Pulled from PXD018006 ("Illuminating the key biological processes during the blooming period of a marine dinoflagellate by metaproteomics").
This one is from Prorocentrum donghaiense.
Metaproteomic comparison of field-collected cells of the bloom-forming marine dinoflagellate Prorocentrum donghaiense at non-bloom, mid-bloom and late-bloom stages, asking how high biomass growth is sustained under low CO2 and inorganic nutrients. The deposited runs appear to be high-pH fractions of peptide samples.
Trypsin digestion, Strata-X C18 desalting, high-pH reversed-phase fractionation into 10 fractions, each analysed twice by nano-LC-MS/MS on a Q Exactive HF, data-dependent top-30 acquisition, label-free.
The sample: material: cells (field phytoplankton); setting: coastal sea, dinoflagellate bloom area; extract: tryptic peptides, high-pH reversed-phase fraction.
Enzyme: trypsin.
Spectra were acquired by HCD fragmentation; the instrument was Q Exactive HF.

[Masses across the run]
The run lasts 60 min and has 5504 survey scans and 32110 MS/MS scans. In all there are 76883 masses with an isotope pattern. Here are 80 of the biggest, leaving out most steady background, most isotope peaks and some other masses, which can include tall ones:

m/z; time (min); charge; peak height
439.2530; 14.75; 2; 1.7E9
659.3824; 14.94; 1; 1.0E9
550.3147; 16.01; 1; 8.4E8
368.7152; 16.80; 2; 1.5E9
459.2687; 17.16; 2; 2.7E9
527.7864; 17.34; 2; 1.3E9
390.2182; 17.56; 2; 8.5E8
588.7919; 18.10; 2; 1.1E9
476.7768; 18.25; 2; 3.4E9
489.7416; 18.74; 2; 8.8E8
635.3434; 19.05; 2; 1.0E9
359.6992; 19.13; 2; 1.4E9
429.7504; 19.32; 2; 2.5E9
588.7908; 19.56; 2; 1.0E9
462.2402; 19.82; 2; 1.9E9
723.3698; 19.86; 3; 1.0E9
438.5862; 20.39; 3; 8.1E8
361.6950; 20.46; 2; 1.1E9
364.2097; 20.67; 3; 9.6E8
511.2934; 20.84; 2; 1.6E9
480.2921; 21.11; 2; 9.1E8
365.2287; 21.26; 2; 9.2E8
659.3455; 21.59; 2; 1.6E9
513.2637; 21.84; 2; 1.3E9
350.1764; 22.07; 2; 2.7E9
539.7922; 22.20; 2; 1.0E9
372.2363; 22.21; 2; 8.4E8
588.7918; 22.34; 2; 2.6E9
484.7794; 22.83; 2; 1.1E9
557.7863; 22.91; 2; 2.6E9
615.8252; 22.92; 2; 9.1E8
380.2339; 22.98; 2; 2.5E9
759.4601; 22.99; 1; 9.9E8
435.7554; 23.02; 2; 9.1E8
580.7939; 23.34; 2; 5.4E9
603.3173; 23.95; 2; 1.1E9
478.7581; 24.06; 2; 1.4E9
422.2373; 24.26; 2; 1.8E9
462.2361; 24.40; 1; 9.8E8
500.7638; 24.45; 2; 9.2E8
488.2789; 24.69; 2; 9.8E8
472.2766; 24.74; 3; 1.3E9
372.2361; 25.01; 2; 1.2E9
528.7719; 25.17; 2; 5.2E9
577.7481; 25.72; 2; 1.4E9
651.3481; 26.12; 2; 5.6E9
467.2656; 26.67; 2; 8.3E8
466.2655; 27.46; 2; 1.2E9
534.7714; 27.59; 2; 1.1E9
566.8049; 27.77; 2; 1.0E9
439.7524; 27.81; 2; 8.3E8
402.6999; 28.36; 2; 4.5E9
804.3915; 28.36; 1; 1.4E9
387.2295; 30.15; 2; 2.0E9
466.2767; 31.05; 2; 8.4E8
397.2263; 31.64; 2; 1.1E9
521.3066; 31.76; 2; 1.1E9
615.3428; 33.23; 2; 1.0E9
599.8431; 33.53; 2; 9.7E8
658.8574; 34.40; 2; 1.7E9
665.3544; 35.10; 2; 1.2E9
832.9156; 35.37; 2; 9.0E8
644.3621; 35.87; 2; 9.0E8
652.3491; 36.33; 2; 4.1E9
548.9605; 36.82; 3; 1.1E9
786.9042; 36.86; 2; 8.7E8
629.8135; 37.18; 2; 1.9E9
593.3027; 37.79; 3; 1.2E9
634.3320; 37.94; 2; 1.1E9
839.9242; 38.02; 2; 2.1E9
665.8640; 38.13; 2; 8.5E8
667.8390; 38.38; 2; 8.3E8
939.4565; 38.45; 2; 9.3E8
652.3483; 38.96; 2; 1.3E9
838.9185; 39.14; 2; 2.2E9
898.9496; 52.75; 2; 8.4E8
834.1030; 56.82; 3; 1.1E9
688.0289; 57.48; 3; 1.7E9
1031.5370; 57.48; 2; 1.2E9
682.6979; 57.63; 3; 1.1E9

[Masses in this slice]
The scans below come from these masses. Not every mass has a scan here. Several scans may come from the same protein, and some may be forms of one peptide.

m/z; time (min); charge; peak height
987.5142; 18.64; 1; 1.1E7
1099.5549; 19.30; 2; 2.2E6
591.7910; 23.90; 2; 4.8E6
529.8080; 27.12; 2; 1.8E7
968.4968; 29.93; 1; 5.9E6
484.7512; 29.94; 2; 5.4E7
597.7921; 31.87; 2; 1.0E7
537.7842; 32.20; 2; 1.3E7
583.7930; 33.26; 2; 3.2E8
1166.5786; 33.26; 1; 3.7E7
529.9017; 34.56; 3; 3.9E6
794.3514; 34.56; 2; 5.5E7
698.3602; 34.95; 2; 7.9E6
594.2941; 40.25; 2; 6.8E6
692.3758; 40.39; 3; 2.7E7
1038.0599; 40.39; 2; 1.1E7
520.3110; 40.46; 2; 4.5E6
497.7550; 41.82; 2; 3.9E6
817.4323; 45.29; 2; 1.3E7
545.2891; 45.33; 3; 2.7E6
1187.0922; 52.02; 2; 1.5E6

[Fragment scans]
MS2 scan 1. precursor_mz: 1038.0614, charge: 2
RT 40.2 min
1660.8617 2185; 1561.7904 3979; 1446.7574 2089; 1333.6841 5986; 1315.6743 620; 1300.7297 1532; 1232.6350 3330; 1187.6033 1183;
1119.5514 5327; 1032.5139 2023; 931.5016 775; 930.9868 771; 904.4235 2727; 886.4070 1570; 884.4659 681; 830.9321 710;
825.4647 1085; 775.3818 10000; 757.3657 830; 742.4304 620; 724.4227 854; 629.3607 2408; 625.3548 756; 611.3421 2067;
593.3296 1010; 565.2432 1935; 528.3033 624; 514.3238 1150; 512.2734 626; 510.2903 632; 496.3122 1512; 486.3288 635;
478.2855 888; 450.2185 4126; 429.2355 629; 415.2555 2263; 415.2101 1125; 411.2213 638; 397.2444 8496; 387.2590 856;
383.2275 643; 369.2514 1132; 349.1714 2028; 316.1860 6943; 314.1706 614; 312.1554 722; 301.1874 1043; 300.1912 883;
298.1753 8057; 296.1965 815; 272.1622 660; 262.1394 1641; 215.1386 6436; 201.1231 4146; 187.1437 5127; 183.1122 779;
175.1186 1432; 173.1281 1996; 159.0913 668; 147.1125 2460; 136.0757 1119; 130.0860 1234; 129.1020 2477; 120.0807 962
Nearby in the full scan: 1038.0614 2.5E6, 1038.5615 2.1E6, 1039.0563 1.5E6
Peak assignments: y1 147.1125, y2 262.1394, y3 349.1714, y4 450.2185, y5 565.2432, y7 775.3818, y8 904.4235, y9 1032.5139, y10 1119.5514, y11 1232.6350, y12 1333.6841, y13 1446.7574, y14 1561.7904, y15 1660.8617, y15++ 830.9321, y17++ 930.9868, b2 215.1386, b3 316.1860, b4 415.2555, b5 514.3238, b7 742.4304, b12 1300.7297, y1-H2O 129.1020, y1-NH3 130.0860, y7-H2O 757.3657, y8-H2O 886.4070, y12-H2O 1315.6743, b3-H2O 298.1753, b4-H2O 397.2444, b5-H2O 496.3122, b6-H2O 611.3421, b7-H2O 724.4227, b8-H2O 825.4647, a2 187.1437, a4 387.2590, a5 486.3288, int TV-CO 173.1281, int TV-H2O 183.1122, int TV 201.1231, int TVV 300.1912, int VVD 314.1706, int VDIT 429.2355
Possible peptides:
#1 TLTVVDITLSKEPLDTSDK | fair

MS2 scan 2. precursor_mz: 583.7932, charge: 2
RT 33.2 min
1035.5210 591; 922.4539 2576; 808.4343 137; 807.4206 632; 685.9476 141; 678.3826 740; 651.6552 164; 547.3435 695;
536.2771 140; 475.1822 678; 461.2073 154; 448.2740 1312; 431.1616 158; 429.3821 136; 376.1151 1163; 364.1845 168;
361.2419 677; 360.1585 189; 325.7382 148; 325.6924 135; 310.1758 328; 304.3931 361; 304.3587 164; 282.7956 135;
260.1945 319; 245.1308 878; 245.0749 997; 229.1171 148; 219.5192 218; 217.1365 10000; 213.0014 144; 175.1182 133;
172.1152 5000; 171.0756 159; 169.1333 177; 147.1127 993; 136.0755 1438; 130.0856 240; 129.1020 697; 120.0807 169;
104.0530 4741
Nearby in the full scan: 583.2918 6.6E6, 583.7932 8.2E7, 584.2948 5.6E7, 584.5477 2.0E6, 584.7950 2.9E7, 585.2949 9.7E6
Peak assignments: y1 147.1127, y2 260.1945, y3 361.2419, y4 448.2740, y5 547.3435, y6 678.3826, y7 807.4206, y8 922.4539, y9 1035.5210, b2 245.1308, b3 360.1585, y1-H2O 129.1020, y1-NH3 130.0856, a2 217.1365, int ID 229.1171, int DE 245.0749, int DEM 376.1151, int DEMV 475.1822, imm. M 104.0530
Possible peptides:
#1 MIDEMVSTLK | firm
Protein: Uncharacterized protein (PCOR1329_LOCUS51872, A0ABN9UX88, Prorocentrum cordatum)

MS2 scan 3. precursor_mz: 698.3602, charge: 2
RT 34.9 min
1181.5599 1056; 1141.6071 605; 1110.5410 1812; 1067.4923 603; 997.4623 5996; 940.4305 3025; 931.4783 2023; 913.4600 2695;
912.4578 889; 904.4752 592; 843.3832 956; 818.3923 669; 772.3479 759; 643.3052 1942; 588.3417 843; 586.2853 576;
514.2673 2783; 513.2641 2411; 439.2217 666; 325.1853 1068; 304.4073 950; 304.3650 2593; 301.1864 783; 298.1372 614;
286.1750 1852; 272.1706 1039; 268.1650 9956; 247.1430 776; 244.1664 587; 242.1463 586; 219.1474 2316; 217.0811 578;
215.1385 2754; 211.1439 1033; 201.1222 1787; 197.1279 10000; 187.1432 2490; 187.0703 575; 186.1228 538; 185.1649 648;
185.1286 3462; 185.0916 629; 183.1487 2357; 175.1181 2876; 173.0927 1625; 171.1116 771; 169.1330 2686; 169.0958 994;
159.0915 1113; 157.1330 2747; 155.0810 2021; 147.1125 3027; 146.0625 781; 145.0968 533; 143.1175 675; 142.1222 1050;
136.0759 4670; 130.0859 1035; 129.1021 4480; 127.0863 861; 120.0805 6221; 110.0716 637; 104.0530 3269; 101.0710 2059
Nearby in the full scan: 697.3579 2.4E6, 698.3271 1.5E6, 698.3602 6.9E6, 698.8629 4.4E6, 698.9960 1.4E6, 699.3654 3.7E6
Peak assignments: y1 147.1125, y3 439.2217, y4 586.2853, y5 643.3052, y6 772.3479, y7 843.3832, y8 940.4305, y9 997.4623, y10 1110.5410, b2 215.1385, b3 286.1750, y1-H2O 129.1021, y1-NH3 130.0859, b2-H2O 197.1279, b3-H2O 268.1650, a2 187.1432, int GP-CO 127.0863, int LG-CO 143.1175, int TA-CO 145.0968, int GP 155.0810, int AL-CO 157.1330, int PA 169.0958, int LG 171.1116, int TA 173.0927, int AL 185.1286, int EG 187.0703, int PAE 298.1372, imm. F 120.0805, imm. Y 136.0759
Possible peptides:
#1 LTALGPAEGFYEK | firm
Protein: N-acetyltransferase domain-containing protein (PCOR1329_LOCUS48655, A0ABN9UHU4, Prorocentrum cordatum)

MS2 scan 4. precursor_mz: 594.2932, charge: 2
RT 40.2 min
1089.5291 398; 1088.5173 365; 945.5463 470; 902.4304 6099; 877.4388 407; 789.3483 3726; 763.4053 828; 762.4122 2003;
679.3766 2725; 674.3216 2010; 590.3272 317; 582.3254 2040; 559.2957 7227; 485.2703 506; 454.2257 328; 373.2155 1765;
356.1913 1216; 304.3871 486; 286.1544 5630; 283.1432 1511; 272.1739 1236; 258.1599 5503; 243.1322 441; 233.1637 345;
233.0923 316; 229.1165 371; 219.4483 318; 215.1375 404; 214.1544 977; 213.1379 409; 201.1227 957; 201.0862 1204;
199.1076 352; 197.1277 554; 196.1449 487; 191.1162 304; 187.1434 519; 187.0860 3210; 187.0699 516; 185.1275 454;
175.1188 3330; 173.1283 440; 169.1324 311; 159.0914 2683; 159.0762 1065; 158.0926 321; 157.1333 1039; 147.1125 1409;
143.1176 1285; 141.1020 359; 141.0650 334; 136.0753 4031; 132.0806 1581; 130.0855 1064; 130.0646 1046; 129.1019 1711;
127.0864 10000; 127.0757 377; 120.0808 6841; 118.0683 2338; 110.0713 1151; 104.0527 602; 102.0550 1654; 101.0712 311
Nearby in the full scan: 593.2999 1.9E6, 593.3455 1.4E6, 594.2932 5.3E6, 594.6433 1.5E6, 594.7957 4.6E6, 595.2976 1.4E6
Peak assignments: y1 175.1188, y3 373.2155, y4 559.2957, y5 674.3216, y6 789.3483, y7 902.4304, y8 1088.5173, b2 286.1544, y1-NH3 158.0926, y3-NH3 356.1913, a2 258.1599, imm. W 159.0914, y8 isotope 1089.5291
Possible peptides:
#1 VWIDDWPTR | firm
Protein: Uncharacterized protein (PCOR1329_LOCUS41896, A0ABN9TSJ4, Prorocentrum cordatum)

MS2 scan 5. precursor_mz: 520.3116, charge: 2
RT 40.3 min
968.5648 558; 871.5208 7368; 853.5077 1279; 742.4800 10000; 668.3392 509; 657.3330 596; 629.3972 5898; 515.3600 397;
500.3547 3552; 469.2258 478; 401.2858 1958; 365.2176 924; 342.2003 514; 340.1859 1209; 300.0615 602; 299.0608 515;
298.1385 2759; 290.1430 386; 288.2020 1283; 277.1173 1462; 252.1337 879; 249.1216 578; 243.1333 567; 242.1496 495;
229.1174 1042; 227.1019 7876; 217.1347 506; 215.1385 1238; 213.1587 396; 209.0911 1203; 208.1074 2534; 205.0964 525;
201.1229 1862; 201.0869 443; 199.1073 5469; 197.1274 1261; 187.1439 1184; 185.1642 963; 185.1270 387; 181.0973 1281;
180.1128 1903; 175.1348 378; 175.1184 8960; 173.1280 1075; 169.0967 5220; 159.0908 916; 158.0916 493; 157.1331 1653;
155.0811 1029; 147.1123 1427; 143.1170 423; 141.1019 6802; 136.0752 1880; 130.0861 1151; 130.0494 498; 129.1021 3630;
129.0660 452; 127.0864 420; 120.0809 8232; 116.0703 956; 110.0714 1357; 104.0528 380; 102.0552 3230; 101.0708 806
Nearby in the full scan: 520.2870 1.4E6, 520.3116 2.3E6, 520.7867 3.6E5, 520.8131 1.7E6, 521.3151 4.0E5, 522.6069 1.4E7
Peak assignments: y1 175.1184, y2 288.2020, y3 401.2858, y4 500.3547, y5 629.3972, y6 742.4800, y7 871.5208, b2 169.0967, b3 298.1385, y1-NH3 158.0916, y7-H2O 853.5077, a2 141.1019, int VL-CO 185.1642, int PE-CO 199.1073, int EV-CO 201.1229, int PE-H2O 209.0911, int VL 213.1587, int EL-CO 215.1385, int PE 227.1019, int EV 229.1174, int EL 243.1333, int PEL 340.1859, int LEV 342.2003, int PELE 469.2258, imm. E 102.0552
Possible peptides:
#1 APELEVLLR | firm
Protein: Nucleolar complex protein 2 homolog (PCOR1329_LOCUS15344, A0ABN9QWH6, Prorocentrum cordatum)

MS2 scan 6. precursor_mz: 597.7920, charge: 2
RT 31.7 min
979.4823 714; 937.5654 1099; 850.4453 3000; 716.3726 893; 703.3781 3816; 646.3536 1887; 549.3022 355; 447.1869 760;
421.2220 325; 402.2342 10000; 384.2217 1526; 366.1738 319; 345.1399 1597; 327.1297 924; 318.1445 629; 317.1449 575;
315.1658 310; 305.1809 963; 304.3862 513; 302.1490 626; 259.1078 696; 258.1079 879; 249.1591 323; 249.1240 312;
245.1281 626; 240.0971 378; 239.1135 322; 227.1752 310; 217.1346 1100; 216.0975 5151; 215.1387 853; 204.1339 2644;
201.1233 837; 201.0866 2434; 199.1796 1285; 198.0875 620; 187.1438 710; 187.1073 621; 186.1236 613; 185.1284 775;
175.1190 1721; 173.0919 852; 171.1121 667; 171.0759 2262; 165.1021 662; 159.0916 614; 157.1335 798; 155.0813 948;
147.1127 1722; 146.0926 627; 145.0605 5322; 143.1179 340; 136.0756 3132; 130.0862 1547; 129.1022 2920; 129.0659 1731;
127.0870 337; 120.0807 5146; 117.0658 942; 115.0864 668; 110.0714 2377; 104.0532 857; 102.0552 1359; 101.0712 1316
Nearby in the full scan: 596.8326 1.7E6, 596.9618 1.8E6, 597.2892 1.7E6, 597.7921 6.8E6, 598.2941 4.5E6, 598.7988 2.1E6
Peak assignments: y1 147.1127, y2 204.1339, y3 305.1809, y4 402.2342, y5 549.3022, y6 646.3536, y7 703.3781, y8 850.4453, y9 979.4823, b2 145.0605, b3 216.0975, b4 345.1399, y1-H2O 129.1022, y1-NH3 130.0862, y2-H2O 186.1236, y2-NH3 187.1073, y4-H2O 384.2217, y6-NH3++ 315.1658, b3-H2O 198.0875, b4-H2O 327.1297, a2 117.0658, a4 317.1449, int GA-CO 101.0712, int GP-CO 127.0870, int GA 129.0659, int GP 155.0813, int AE-CO 173.0919, int AE 201.0866, int PF-CO 217.1346, int GAE-H2O 240.0971, int PF 245.1281, int GAE 258.1079, int FGP 302.1490, imm. E 102.0552, imm. F 120.0807
Possible peptides:
#1 SGAEFGPFPTGK | firm
Protein: GYF domain-containing protein (PCOR1329_LOCUS17429, A0ABN9R746, Prorocentrum cordatum)

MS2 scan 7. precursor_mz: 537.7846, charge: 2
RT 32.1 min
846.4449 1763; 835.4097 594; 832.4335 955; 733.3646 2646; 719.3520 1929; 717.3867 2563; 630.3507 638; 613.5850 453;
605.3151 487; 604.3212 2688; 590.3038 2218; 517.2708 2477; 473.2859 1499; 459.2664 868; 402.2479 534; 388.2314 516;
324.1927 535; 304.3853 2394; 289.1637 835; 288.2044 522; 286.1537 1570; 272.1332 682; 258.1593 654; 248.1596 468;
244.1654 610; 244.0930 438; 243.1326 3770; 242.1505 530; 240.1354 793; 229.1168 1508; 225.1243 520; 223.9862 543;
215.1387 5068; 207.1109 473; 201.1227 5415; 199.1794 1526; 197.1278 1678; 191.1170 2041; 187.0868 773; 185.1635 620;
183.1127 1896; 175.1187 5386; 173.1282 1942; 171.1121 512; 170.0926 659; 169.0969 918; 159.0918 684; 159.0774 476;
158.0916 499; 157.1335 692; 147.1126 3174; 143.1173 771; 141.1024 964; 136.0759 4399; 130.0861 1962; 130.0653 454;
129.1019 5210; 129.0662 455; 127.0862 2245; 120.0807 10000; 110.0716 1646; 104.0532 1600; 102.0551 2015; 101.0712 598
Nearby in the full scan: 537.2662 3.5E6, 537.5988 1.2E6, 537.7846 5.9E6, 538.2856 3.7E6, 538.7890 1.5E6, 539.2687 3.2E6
Peak assignments: y1 175.1187, y2 289.1637, y3 388.2314, y4 459.2664, y5 590.3038, y6 719.3520, y7 832.4335, b2 243.1326, y1-NH3 158.0916, y2-NH3 272.1332, b2-H2O 225.1243, a1 102.0551, a2 215.1387, imm. M 104.0532
Possible peptides:
#1 ELLEMAVNR | firm
Protein: Uncharacterized protein (PCOR1329_LOCUS51872, A0ABN9UX88, Prorocentrum cordatum)

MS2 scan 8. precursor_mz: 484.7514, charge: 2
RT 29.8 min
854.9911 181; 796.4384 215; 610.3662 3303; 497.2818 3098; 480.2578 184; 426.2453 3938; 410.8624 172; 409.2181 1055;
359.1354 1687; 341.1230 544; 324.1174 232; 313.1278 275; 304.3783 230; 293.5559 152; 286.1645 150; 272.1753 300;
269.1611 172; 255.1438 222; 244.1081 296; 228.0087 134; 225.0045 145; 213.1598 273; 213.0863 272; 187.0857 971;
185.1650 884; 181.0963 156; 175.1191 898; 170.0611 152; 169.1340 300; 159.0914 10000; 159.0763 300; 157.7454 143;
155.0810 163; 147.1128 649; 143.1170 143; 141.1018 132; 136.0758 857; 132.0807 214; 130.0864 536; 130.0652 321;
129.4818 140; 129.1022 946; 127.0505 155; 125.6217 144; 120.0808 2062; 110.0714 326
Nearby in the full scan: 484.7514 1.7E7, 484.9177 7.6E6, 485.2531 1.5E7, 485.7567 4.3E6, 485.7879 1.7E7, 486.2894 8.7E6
Peak assignments: y1 175.1191, y2 272.1753, y4 426.2453, y5 497.2818, y6 610.3662, y7 796.4384, b3 359.1354, y2-NH3 255.1438, y4-NH3 409.2181, y5-NH3 480.2578, b3-H2O 341.1230, int PG 155.0810, int GW 244.1081, imm. W 159.0914
Possible peptides:
#1 DGWLAPGPR | firm
Protein: Uncharacterized protein (PCOR1329_LOCUS3692, A0ABN9PL41, Prorocentrum cordatum)

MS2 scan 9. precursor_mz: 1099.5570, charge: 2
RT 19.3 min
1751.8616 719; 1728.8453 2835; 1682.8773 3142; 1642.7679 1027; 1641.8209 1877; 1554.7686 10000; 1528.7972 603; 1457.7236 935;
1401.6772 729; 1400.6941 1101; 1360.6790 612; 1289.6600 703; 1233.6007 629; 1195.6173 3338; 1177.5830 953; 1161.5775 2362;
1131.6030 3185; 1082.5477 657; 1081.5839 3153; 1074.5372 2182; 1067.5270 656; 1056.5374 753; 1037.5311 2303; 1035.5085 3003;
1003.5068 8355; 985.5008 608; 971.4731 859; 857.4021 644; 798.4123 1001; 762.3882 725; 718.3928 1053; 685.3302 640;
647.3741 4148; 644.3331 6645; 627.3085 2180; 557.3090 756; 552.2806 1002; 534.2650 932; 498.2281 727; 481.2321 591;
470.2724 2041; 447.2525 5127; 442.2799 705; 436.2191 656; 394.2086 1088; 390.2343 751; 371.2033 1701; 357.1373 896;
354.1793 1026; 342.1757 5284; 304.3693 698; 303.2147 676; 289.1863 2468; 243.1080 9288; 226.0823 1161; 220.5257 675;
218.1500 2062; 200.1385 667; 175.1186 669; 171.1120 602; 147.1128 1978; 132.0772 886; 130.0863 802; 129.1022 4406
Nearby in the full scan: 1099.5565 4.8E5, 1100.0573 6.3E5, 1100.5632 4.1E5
Peak assignments: y1 147.1128, y2 218.1500, y3 289.1863, y4 390.2343, y5 447.2525, y7 647.3741, y8 762.3882, y11 1003.5068, y12 1074.5372, y13 1161.5775, y16 1400.6941, y17 1457.7236, y18 1554.7686, y19 1641.8209, y20 1728.8453, y23++ 1035.5085, b3 371.2033, b4 470.2724, b5 557.3090, b6 644.3331, b8 798.4123, b11 1037.5311, b13 1195.6173, b19 1751.8616, y1-H2O 129.1022, y1-NH3 130.0863, y2-H2O 200.1385, y11-H2O 985.5008, y12-H2O 1056.5374, b3-NH3 354.1793, b6-NH3 627.3085, b13-H2O 1177.5830, a4 442.2799, int IG 171.1120, int NQ 243.1080, int NQV 342.1757, int PGPAA 394.2086
Possible peptides:
#1 KNQVSSPGPAASAPSGDSIGTAAK | fair

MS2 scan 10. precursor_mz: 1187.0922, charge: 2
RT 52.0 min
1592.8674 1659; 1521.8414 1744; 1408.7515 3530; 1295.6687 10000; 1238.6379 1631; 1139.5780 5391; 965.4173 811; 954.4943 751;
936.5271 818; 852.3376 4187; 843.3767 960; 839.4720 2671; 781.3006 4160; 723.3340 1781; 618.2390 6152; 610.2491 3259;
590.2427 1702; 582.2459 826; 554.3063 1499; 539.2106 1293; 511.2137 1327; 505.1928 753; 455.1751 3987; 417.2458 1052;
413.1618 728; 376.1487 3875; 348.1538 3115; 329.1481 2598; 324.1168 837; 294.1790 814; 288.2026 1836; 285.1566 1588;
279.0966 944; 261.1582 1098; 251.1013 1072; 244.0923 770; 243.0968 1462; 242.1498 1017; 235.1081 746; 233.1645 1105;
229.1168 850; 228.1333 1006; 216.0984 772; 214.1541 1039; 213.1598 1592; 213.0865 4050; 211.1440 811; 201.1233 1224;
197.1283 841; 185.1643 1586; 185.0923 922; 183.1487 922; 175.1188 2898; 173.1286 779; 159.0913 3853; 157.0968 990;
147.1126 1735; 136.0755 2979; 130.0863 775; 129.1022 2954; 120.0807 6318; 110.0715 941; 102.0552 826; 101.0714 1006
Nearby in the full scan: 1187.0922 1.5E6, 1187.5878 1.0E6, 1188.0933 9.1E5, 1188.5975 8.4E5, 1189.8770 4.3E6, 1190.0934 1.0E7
Peak assignments: y1 175.1188, y2 288.2026, y3 417.2458, y4 554.3063, y7 839.4720, y8 954.4943, y10 1139.5780, y11 1238.6379, y12 1295.6687, y13 1408.7515, y14 1521.8414, y15 1592.8674, b2 243.0968, b4 455.1751, b5 618.2390, b6 781.3006, b7 852.3376, b8 965.4173, a5 590.2427, int GV-CO 129.1022, int GV 157.0968, int PD-CO 185.0923, int PD 213.0865, int QD-CO 216.0984, int YA 235.1081, int QD 244.0923, int DY-CO 251.1013, int DY 279.0966, int VGQ 285.1566, int PDY 376.1487, int EPDY 505.1928, int PDYY 539.2106, int PDYYA 610.2491, int PDYYAL 723.3340, imm. Q 101.0714, imm. E 102.0552, imm. H 110.0715, imm. Y 136.0755
Possible peptides:
#1 [Acetyl]-AEPDYYALIGVGQDATLHEIR | firm
Protein: J domain-containing protein (PCOR1329_LOCUS41346, A0ABN9TRN4, Prorocentrum cordatum)

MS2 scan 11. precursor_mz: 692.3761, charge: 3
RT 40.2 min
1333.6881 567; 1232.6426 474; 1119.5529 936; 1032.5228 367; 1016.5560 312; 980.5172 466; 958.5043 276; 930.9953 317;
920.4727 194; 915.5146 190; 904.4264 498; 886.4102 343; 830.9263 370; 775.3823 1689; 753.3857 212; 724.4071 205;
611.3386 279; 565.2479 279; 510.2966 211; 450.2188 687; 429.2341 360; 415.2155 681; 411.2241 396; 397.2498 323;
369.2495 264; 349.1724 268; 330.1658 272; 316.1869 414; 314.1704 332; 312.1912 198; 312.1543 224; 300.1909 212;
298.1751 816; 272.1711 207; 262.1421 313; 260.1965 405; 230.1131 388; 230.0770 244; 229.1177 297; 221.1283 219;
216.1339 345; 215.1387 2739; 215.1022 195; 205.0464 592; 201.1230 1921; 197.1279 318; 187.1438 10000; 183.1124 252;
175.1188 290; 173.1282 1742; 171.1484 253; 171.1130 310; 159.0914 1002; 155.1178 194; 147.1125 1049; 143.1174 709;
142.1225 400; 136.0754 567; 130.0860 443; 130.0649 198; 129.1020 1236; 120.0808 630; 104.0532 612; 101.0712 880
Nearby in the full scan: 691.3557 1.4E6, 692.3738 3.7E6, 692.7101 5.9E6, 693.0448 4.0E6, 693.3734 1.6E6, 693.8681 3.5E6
Peak assignments: y1 147.1125, y2 262.1421, y3 349.1724, y4 450.2188, y5 565.2479, y7 775.3823, y8 904.4264, y9 1032.5228, y10 1119.5529, y11 1232.6426, y12 1333.6881, y15++ 830.9263, y17++ 930.9953, b2 215.1387, b3 316.1869, y1-H2O 129.1020, y1-NH3 130.0860, y8-H2O 886.4102, b2-H2O 197.1279, b3-H2O 298.1751, b4-H2O 397.2498, b6-H2O 611.3386, a2 187.1438, int TV-CO 173.1282, int TV-H2O 183.1124, int TV 201.1230, int VD 215.1022, int SK 216.1339, int DI 229.1177, int TVV 300.1909, int DIT-H2O 312.1543, int VVD 314.1704, int DIT 330.1658, int VDIT 429.2341
Possible peptides:
#1 TLTVVDITLSKEPLDTSDK | fair

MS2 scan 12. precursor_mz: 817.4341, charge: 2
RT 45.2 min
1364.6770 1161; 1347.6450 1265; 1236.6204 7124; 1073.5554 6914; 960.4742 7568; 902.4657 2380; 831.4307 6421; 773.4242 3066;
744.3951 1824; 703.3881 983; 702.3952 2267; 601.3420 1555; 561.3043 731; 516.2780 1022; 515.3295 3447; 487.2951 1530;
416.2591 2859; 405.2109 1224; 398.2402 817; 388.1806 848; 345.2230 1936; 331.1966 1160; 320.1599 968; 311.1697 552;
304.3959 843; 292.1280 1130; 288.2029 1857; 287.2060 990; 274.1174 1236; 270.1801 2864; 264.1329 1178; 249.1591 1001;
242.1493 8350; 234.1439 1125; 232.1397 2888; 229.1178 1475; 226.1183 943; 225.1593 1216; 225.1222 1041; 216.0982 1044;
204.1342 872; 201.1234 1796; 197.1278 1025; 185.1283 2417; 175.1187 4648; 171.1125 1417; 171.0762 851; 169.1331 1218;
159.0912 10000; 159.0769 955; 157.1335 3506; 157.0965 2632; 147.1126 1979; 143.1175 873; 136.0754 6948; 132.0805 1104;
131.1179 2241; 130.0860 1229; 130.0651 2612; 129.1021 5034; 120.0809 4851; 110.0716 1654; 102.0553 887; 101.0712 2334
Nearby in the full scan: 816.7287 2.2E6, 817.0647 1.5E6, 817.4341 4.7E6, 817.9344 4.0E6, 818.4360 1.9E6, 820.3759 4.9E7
Peak assignments: y1 175.1187, y2 288.2029, y3 416.2591, y4 515.3295, y6 744.3951, y7 831.4307, y8 960.4742, y9 1073.5554, y10 1236.6204, y11 1364.6770, b2 157.0965, b3 270.1801, b4 398.2402, b5 561.3043, y11-NH3 1347.6450, a2 129.1021, int LQ 242.1493, int QY-CO 264.1329, int QY 292.1280, int LQY 405.2109, imm. Q 101.0712, imm. E 102.0553, imm. Y 136.0754
Possible peptides:
#1 GVLQYLESNDVQIR | firm
Protein: a variant or close relative of Uncharacterized protein (PCOR1329_LOCUS3692, A0ABN9PL41, Prorocentrum cordatum)

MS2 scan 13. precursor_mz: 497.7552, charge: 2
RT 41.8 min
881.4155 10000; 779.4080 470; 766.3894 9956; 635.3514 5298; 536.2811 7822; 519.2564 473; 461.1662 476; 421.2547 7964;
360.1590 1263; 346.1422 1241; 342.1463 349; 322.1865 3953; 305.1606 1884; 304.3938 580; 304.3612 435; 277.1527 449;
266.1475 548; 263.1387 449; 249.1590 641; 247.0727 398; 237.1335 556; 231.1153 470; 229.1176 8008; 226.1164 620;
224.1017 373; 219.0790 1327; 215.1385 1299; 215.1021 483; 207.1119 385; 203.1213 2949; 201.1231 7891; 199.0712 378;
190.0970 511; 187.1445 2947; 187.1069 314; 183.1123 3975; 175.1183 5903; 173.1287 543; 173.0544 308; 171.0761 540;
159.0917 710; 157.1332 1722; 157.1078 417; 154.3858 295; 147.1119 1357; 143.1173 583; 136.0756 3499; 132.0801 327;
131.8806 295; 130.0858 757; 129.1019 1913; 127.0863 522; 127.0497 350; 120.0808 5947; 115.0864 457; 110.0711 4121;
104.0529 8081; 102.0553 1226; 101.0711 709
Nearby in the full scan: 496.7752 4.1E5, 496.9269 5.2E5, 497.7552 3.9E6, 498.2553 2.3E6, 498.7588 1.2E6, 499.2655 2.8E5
Peak assignments: y1 175.1183, y2 322.1865, y3 421.2547, y4 536.2811, y5 635.3514, y6 766.3894, y7 881.4155, b2 229.1176, b3 360.1590, y1-H2O 157.1078, y2-NH3 305.1606, y4-NH3 519.2564, b3-H2O 342.1463, a2 201.1231, int VD-CO 187.1069, int MV-CO 203.1213, int VD 215.1021, int DM-CO 219.0790, int MV 231.1153, int DM 247.0727, int DMV 346.1422, int DMVD 461.1662, imm. M 104.0529, imm. F 120.0808
Possible peptides:
#1 IDMVDVFR | firm
Protein: RRM domain-containing protein (PCOR1329_LOCUS69488, A0ABN9WTY4, Prorocentrum cordatum)

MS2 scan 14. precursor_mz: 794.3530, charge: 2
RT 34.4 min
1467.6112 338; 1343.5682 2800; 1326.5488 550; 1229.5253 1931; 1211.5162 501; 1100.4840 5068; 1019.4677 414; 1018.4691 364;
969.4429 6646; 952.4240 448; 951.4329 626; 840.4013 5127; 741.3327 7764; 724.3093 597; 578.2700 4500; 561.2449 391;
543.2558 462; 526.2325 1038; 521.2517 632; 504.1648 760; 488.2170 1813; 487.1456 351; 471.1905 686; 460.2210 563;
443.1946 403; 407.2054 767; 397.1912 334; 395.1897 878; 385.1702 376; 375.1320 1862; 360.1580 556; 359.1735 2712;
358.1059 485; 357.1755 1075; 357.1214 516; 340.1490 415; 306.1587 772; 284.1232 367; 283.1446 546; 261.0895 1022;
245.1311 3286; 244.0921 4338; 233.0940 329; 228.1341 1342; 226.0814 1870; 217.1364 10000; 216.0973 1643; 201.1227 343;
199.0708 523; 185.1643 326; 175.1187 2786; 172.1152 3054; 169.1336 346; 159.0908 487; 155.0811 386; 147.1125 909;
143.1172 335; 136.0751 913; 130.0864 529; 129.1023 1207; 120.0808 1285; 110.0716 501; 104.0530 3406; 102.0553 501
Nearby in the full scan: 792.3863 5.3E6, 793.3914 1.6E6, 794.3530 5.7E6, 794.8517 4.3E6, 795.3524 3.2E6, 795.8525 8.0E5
Peak assignments: y1 175.1187, y2 306.1587, y3 407.2054, y4 521.2517, y5 578.2700, y6 741.3327, y7 840.4013, y8 969.4429, y9 1100.4840, y10 1229.5253, y11 1343.5682, b2 245.1311, b3 359.1735, b4 488.2170, y5-NH3 561.2449, y6-NH3 724.3093, y8-H2O 951.4329, y8-NH3 952.4240, y10-H2O 1211.5162, y11-NH3 1326.5488, b4-NH3 471.1905, a2 217.1364, a4 460.2210, int NT 216.0973, int NE-H2O 226.0814, int LN 228.1341, int TM 233.0940, int NE 244.0921, int EM 261.0895, int NEM-H2O 357.1214, int LNE 357.1755, int MEV 360.1580, int NEM 375.1320, imm. E 102.0553, imm. M 104.0530, imm. Y 136.0751
Possible peptides:
#1 MLNEMEVYGNTMR | firm
Protein: PA domain-containing protein (PCOR1329_LOCUS52410, A0ABN9UXA6, Prorocentrum cordatum)

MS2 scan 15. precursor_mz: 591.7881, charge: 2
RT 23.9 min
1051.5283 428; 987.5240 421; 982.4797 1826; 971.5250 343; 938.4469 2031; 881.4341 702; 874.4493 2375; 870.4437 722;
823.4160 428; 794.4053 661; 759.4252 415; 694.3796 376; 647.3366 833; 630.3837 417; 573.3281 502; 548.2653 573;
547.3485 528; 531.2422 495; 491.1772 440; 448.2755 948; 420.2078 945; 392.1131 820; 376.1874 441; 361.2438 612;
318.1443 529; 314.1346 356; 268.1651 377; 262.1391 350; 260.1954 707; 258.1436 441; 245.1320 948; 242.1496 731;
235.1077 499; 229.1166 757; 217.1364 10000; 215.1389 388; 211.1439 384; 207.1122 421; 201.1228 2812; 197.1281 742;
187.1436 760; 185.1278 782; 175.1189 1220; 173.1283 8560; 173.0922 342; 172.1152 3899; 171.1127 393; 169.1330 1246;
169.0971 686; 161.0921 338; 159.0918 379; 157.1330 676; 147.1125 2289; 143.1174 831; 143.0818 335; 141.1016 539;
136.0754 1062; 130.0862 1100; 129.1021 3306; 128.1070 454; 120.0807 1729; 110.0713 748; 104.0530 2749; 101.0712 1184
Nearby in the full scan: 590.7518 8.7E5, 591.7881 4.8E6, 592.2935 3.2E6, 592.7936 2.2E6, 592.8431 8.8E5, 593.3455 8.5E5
Compared with scan 2, the neutral mass is about 15.99 Da heavier. Shared peaks include that scan's b2, y1, y2, y3, y4 and y5. Shifted by that mass: that scan's y6 to 694.3796, y7 to 823.4160, y8 to 938.4469, y9 to 1051.5283.
Peak assignments: y1 147.1125, y2 260.1954, y3 361.2438, y4 448.2755, y5 547.3485, y6 694.3796, y7 823.4160, y8 938.4469, y9 1051.5283, b2 245.1320, y1-H2O 129.1021, y1-NH3 130.0862, y6-CH4SO 630.3837, y7-CH4SO 759.4252, y8-CH4SO 874.4493, a2 217.1364, int DEM[Oxidation] 392.1131, int DEM[Oxidation]V 491.1772, imm. M 104.0530
Possible peptides:
#1 MIDEM[Oxidation]VSTLK | firm
Protein: Uncharacterized protein (PCOR1329_LOCUS51872, A0ABN9UX88, Prorocentrum cordatum)

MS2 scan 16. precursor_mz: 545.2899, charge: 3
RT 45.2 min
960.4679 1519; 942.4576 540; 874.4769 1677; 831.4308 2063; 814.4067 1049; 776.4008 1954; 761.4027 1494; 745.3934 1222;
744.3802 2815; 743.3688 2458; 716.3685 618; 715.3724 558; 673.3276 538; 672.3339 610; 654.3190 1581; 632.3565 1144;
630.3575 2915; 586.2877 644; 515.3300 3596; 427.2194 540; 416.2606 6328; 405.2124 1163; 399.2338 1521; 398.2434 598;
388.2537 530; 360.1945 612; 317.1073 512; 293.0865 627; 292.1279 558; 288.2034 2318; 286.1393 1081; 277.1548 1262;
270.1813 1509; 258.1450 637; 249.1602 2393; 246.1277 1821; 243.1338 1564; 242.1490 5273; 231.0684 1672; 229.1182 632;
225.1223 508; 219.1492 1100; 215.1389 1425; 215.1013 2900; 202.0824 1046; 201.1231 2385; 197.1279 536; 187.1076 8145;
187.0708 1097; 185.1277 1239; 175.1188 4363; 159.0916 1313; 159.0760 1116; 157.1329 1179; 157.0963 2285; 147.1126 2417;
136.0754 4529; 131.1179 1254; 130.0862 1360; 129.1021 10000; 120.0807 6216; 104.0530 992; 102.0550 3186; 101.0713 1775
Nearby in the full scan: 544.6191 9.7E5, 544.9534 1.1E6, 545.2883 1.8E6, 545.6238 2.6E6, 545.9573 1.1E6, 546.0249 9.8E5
Same neutral mass as scan 12, in a different charge state and at about the same time. Shared peaks include that scan's b3, b4, y1, y2, y3, y4, y7 and y8.
Peak assignments: y1 175.1188, y2 288.2034, y3 416.2606, y4 515.3300, y5 630.3575, y7 831.4308, y8 960.4679, b2 157.0963, b3 270.1813, b4 398.2434, y3-NH3 399.2338, y7-NH3 814.4067, y8-H2O 942.4576, a2 129.1021, int SND 317.1073, int LQY 405.2124, imm. Q 101.0713, imm. E 102.0550, imm. Y 136.0754
Possible peptides:
#1 GVLQYLESNDVQIR | firm
Protein: a variant or close relative of Uncharacterized protein (PCOR1329_LOCUS3692, A0ABN9PL41, Prorocentrum cordatum)

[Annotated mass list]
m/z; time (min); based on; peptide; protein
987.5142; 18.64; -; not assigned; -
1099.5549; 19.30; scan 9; KNQVSSPGPAASAPSGDSIGTAAK (uncertain); -
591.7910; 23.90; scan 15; MIDEM[Oxidation]VSTLK; Uncharacterized protein (A0ABN9UX88)
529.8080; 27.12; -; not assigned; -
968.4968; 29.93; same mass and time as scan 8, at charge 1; DGWLAPGPR; Uncharacterized protein (A0ABN9PL41)
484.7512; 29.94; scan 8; DGWLAPGPR; Uncharacterized protein (A0ABN9PL41)
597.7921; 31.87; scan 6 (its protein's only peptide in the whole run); SGAEFGPFPTGK; GYF domain-containing protein (A0ABN9R746) (rests on one peptide)
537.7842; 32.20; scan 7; ELLEMAVNR; Uncharacterized protein (A0ABN9UX88)
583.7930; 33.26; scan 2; MIDEMVSTLK; Uncharacterized protein (A0ABN9UX88)
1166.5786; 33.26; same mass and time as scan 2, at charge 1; MIDEMVSTLK; Uncharacterized protein (A0ABN9UX88)
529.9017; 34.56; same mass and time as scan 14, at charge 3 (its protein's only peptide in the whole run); MLNEMEVYGNTMR; PA domain-containing protein (A0ABN9UXA6) (rests on one peptide)
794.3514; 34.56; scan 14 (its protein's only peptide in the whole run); MLNEMEVYGNTMR; PA domain-containing protein (A0ABN9UXA6) (rests on one peptide)
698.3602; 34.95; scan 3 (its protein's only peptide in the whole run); LTALGPAEGFYEK; N-acetyltransferase domain-containing protein (A0ABN9UHU4) (rests on one peptide)
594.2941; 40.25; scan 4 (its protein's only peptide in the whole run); VWIDDWPTR; Uncharacterized protein (A0ABN9TSJ4) (rests on one peptide)
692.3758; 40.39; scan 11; TLTVVDITLSKEPLDTSDK (uncertain); -
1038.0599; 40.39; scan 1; TLTVVDITLSKEPLDTSDK (uncertain); -
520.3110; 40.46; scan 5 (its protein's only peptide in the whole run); APELEVLLR; Nucleolar complex protein 2 homolog (A0ABN9QWH6) (rests on one peptide)
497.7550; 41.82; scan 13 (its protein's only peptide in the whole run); IDMVDVFR; RRM domain-containing protein (A0ABN9WTY4) (rests on one peptide)
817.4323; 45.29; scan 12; GVLQYLESNDVQIR; a variant or close relative of Uncharacterized protein (A0ABN9PL41)
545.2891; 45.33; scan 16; GVLQYLESNDVQIR; a variant or close relative of Uncharacterized protein (A0ABN9PL41)
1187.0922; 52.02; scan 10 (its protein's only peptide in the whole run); [Acetyl]-AEPDYYALIGVGQDATLHEIR; J domain-containing protein (A0ABN9TRN4) (rests on one peptide)

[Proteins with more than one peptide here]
- Scans 2, 7 and 15: 2 peptides of Uncharacterized protein (PCOR1329_LOCUS51872, A0ABN9UX88, Prorocentrum cordatum). These scans cover residues 90-99 and 191-199 of its 383 residues.
- Scans 8, 12 and 16: 2 peptides of Uncharacterized protein (PCOR1329_LOCUS3692, A0ABN9PL41, Prorocentrum cordatum) or of its close relatives.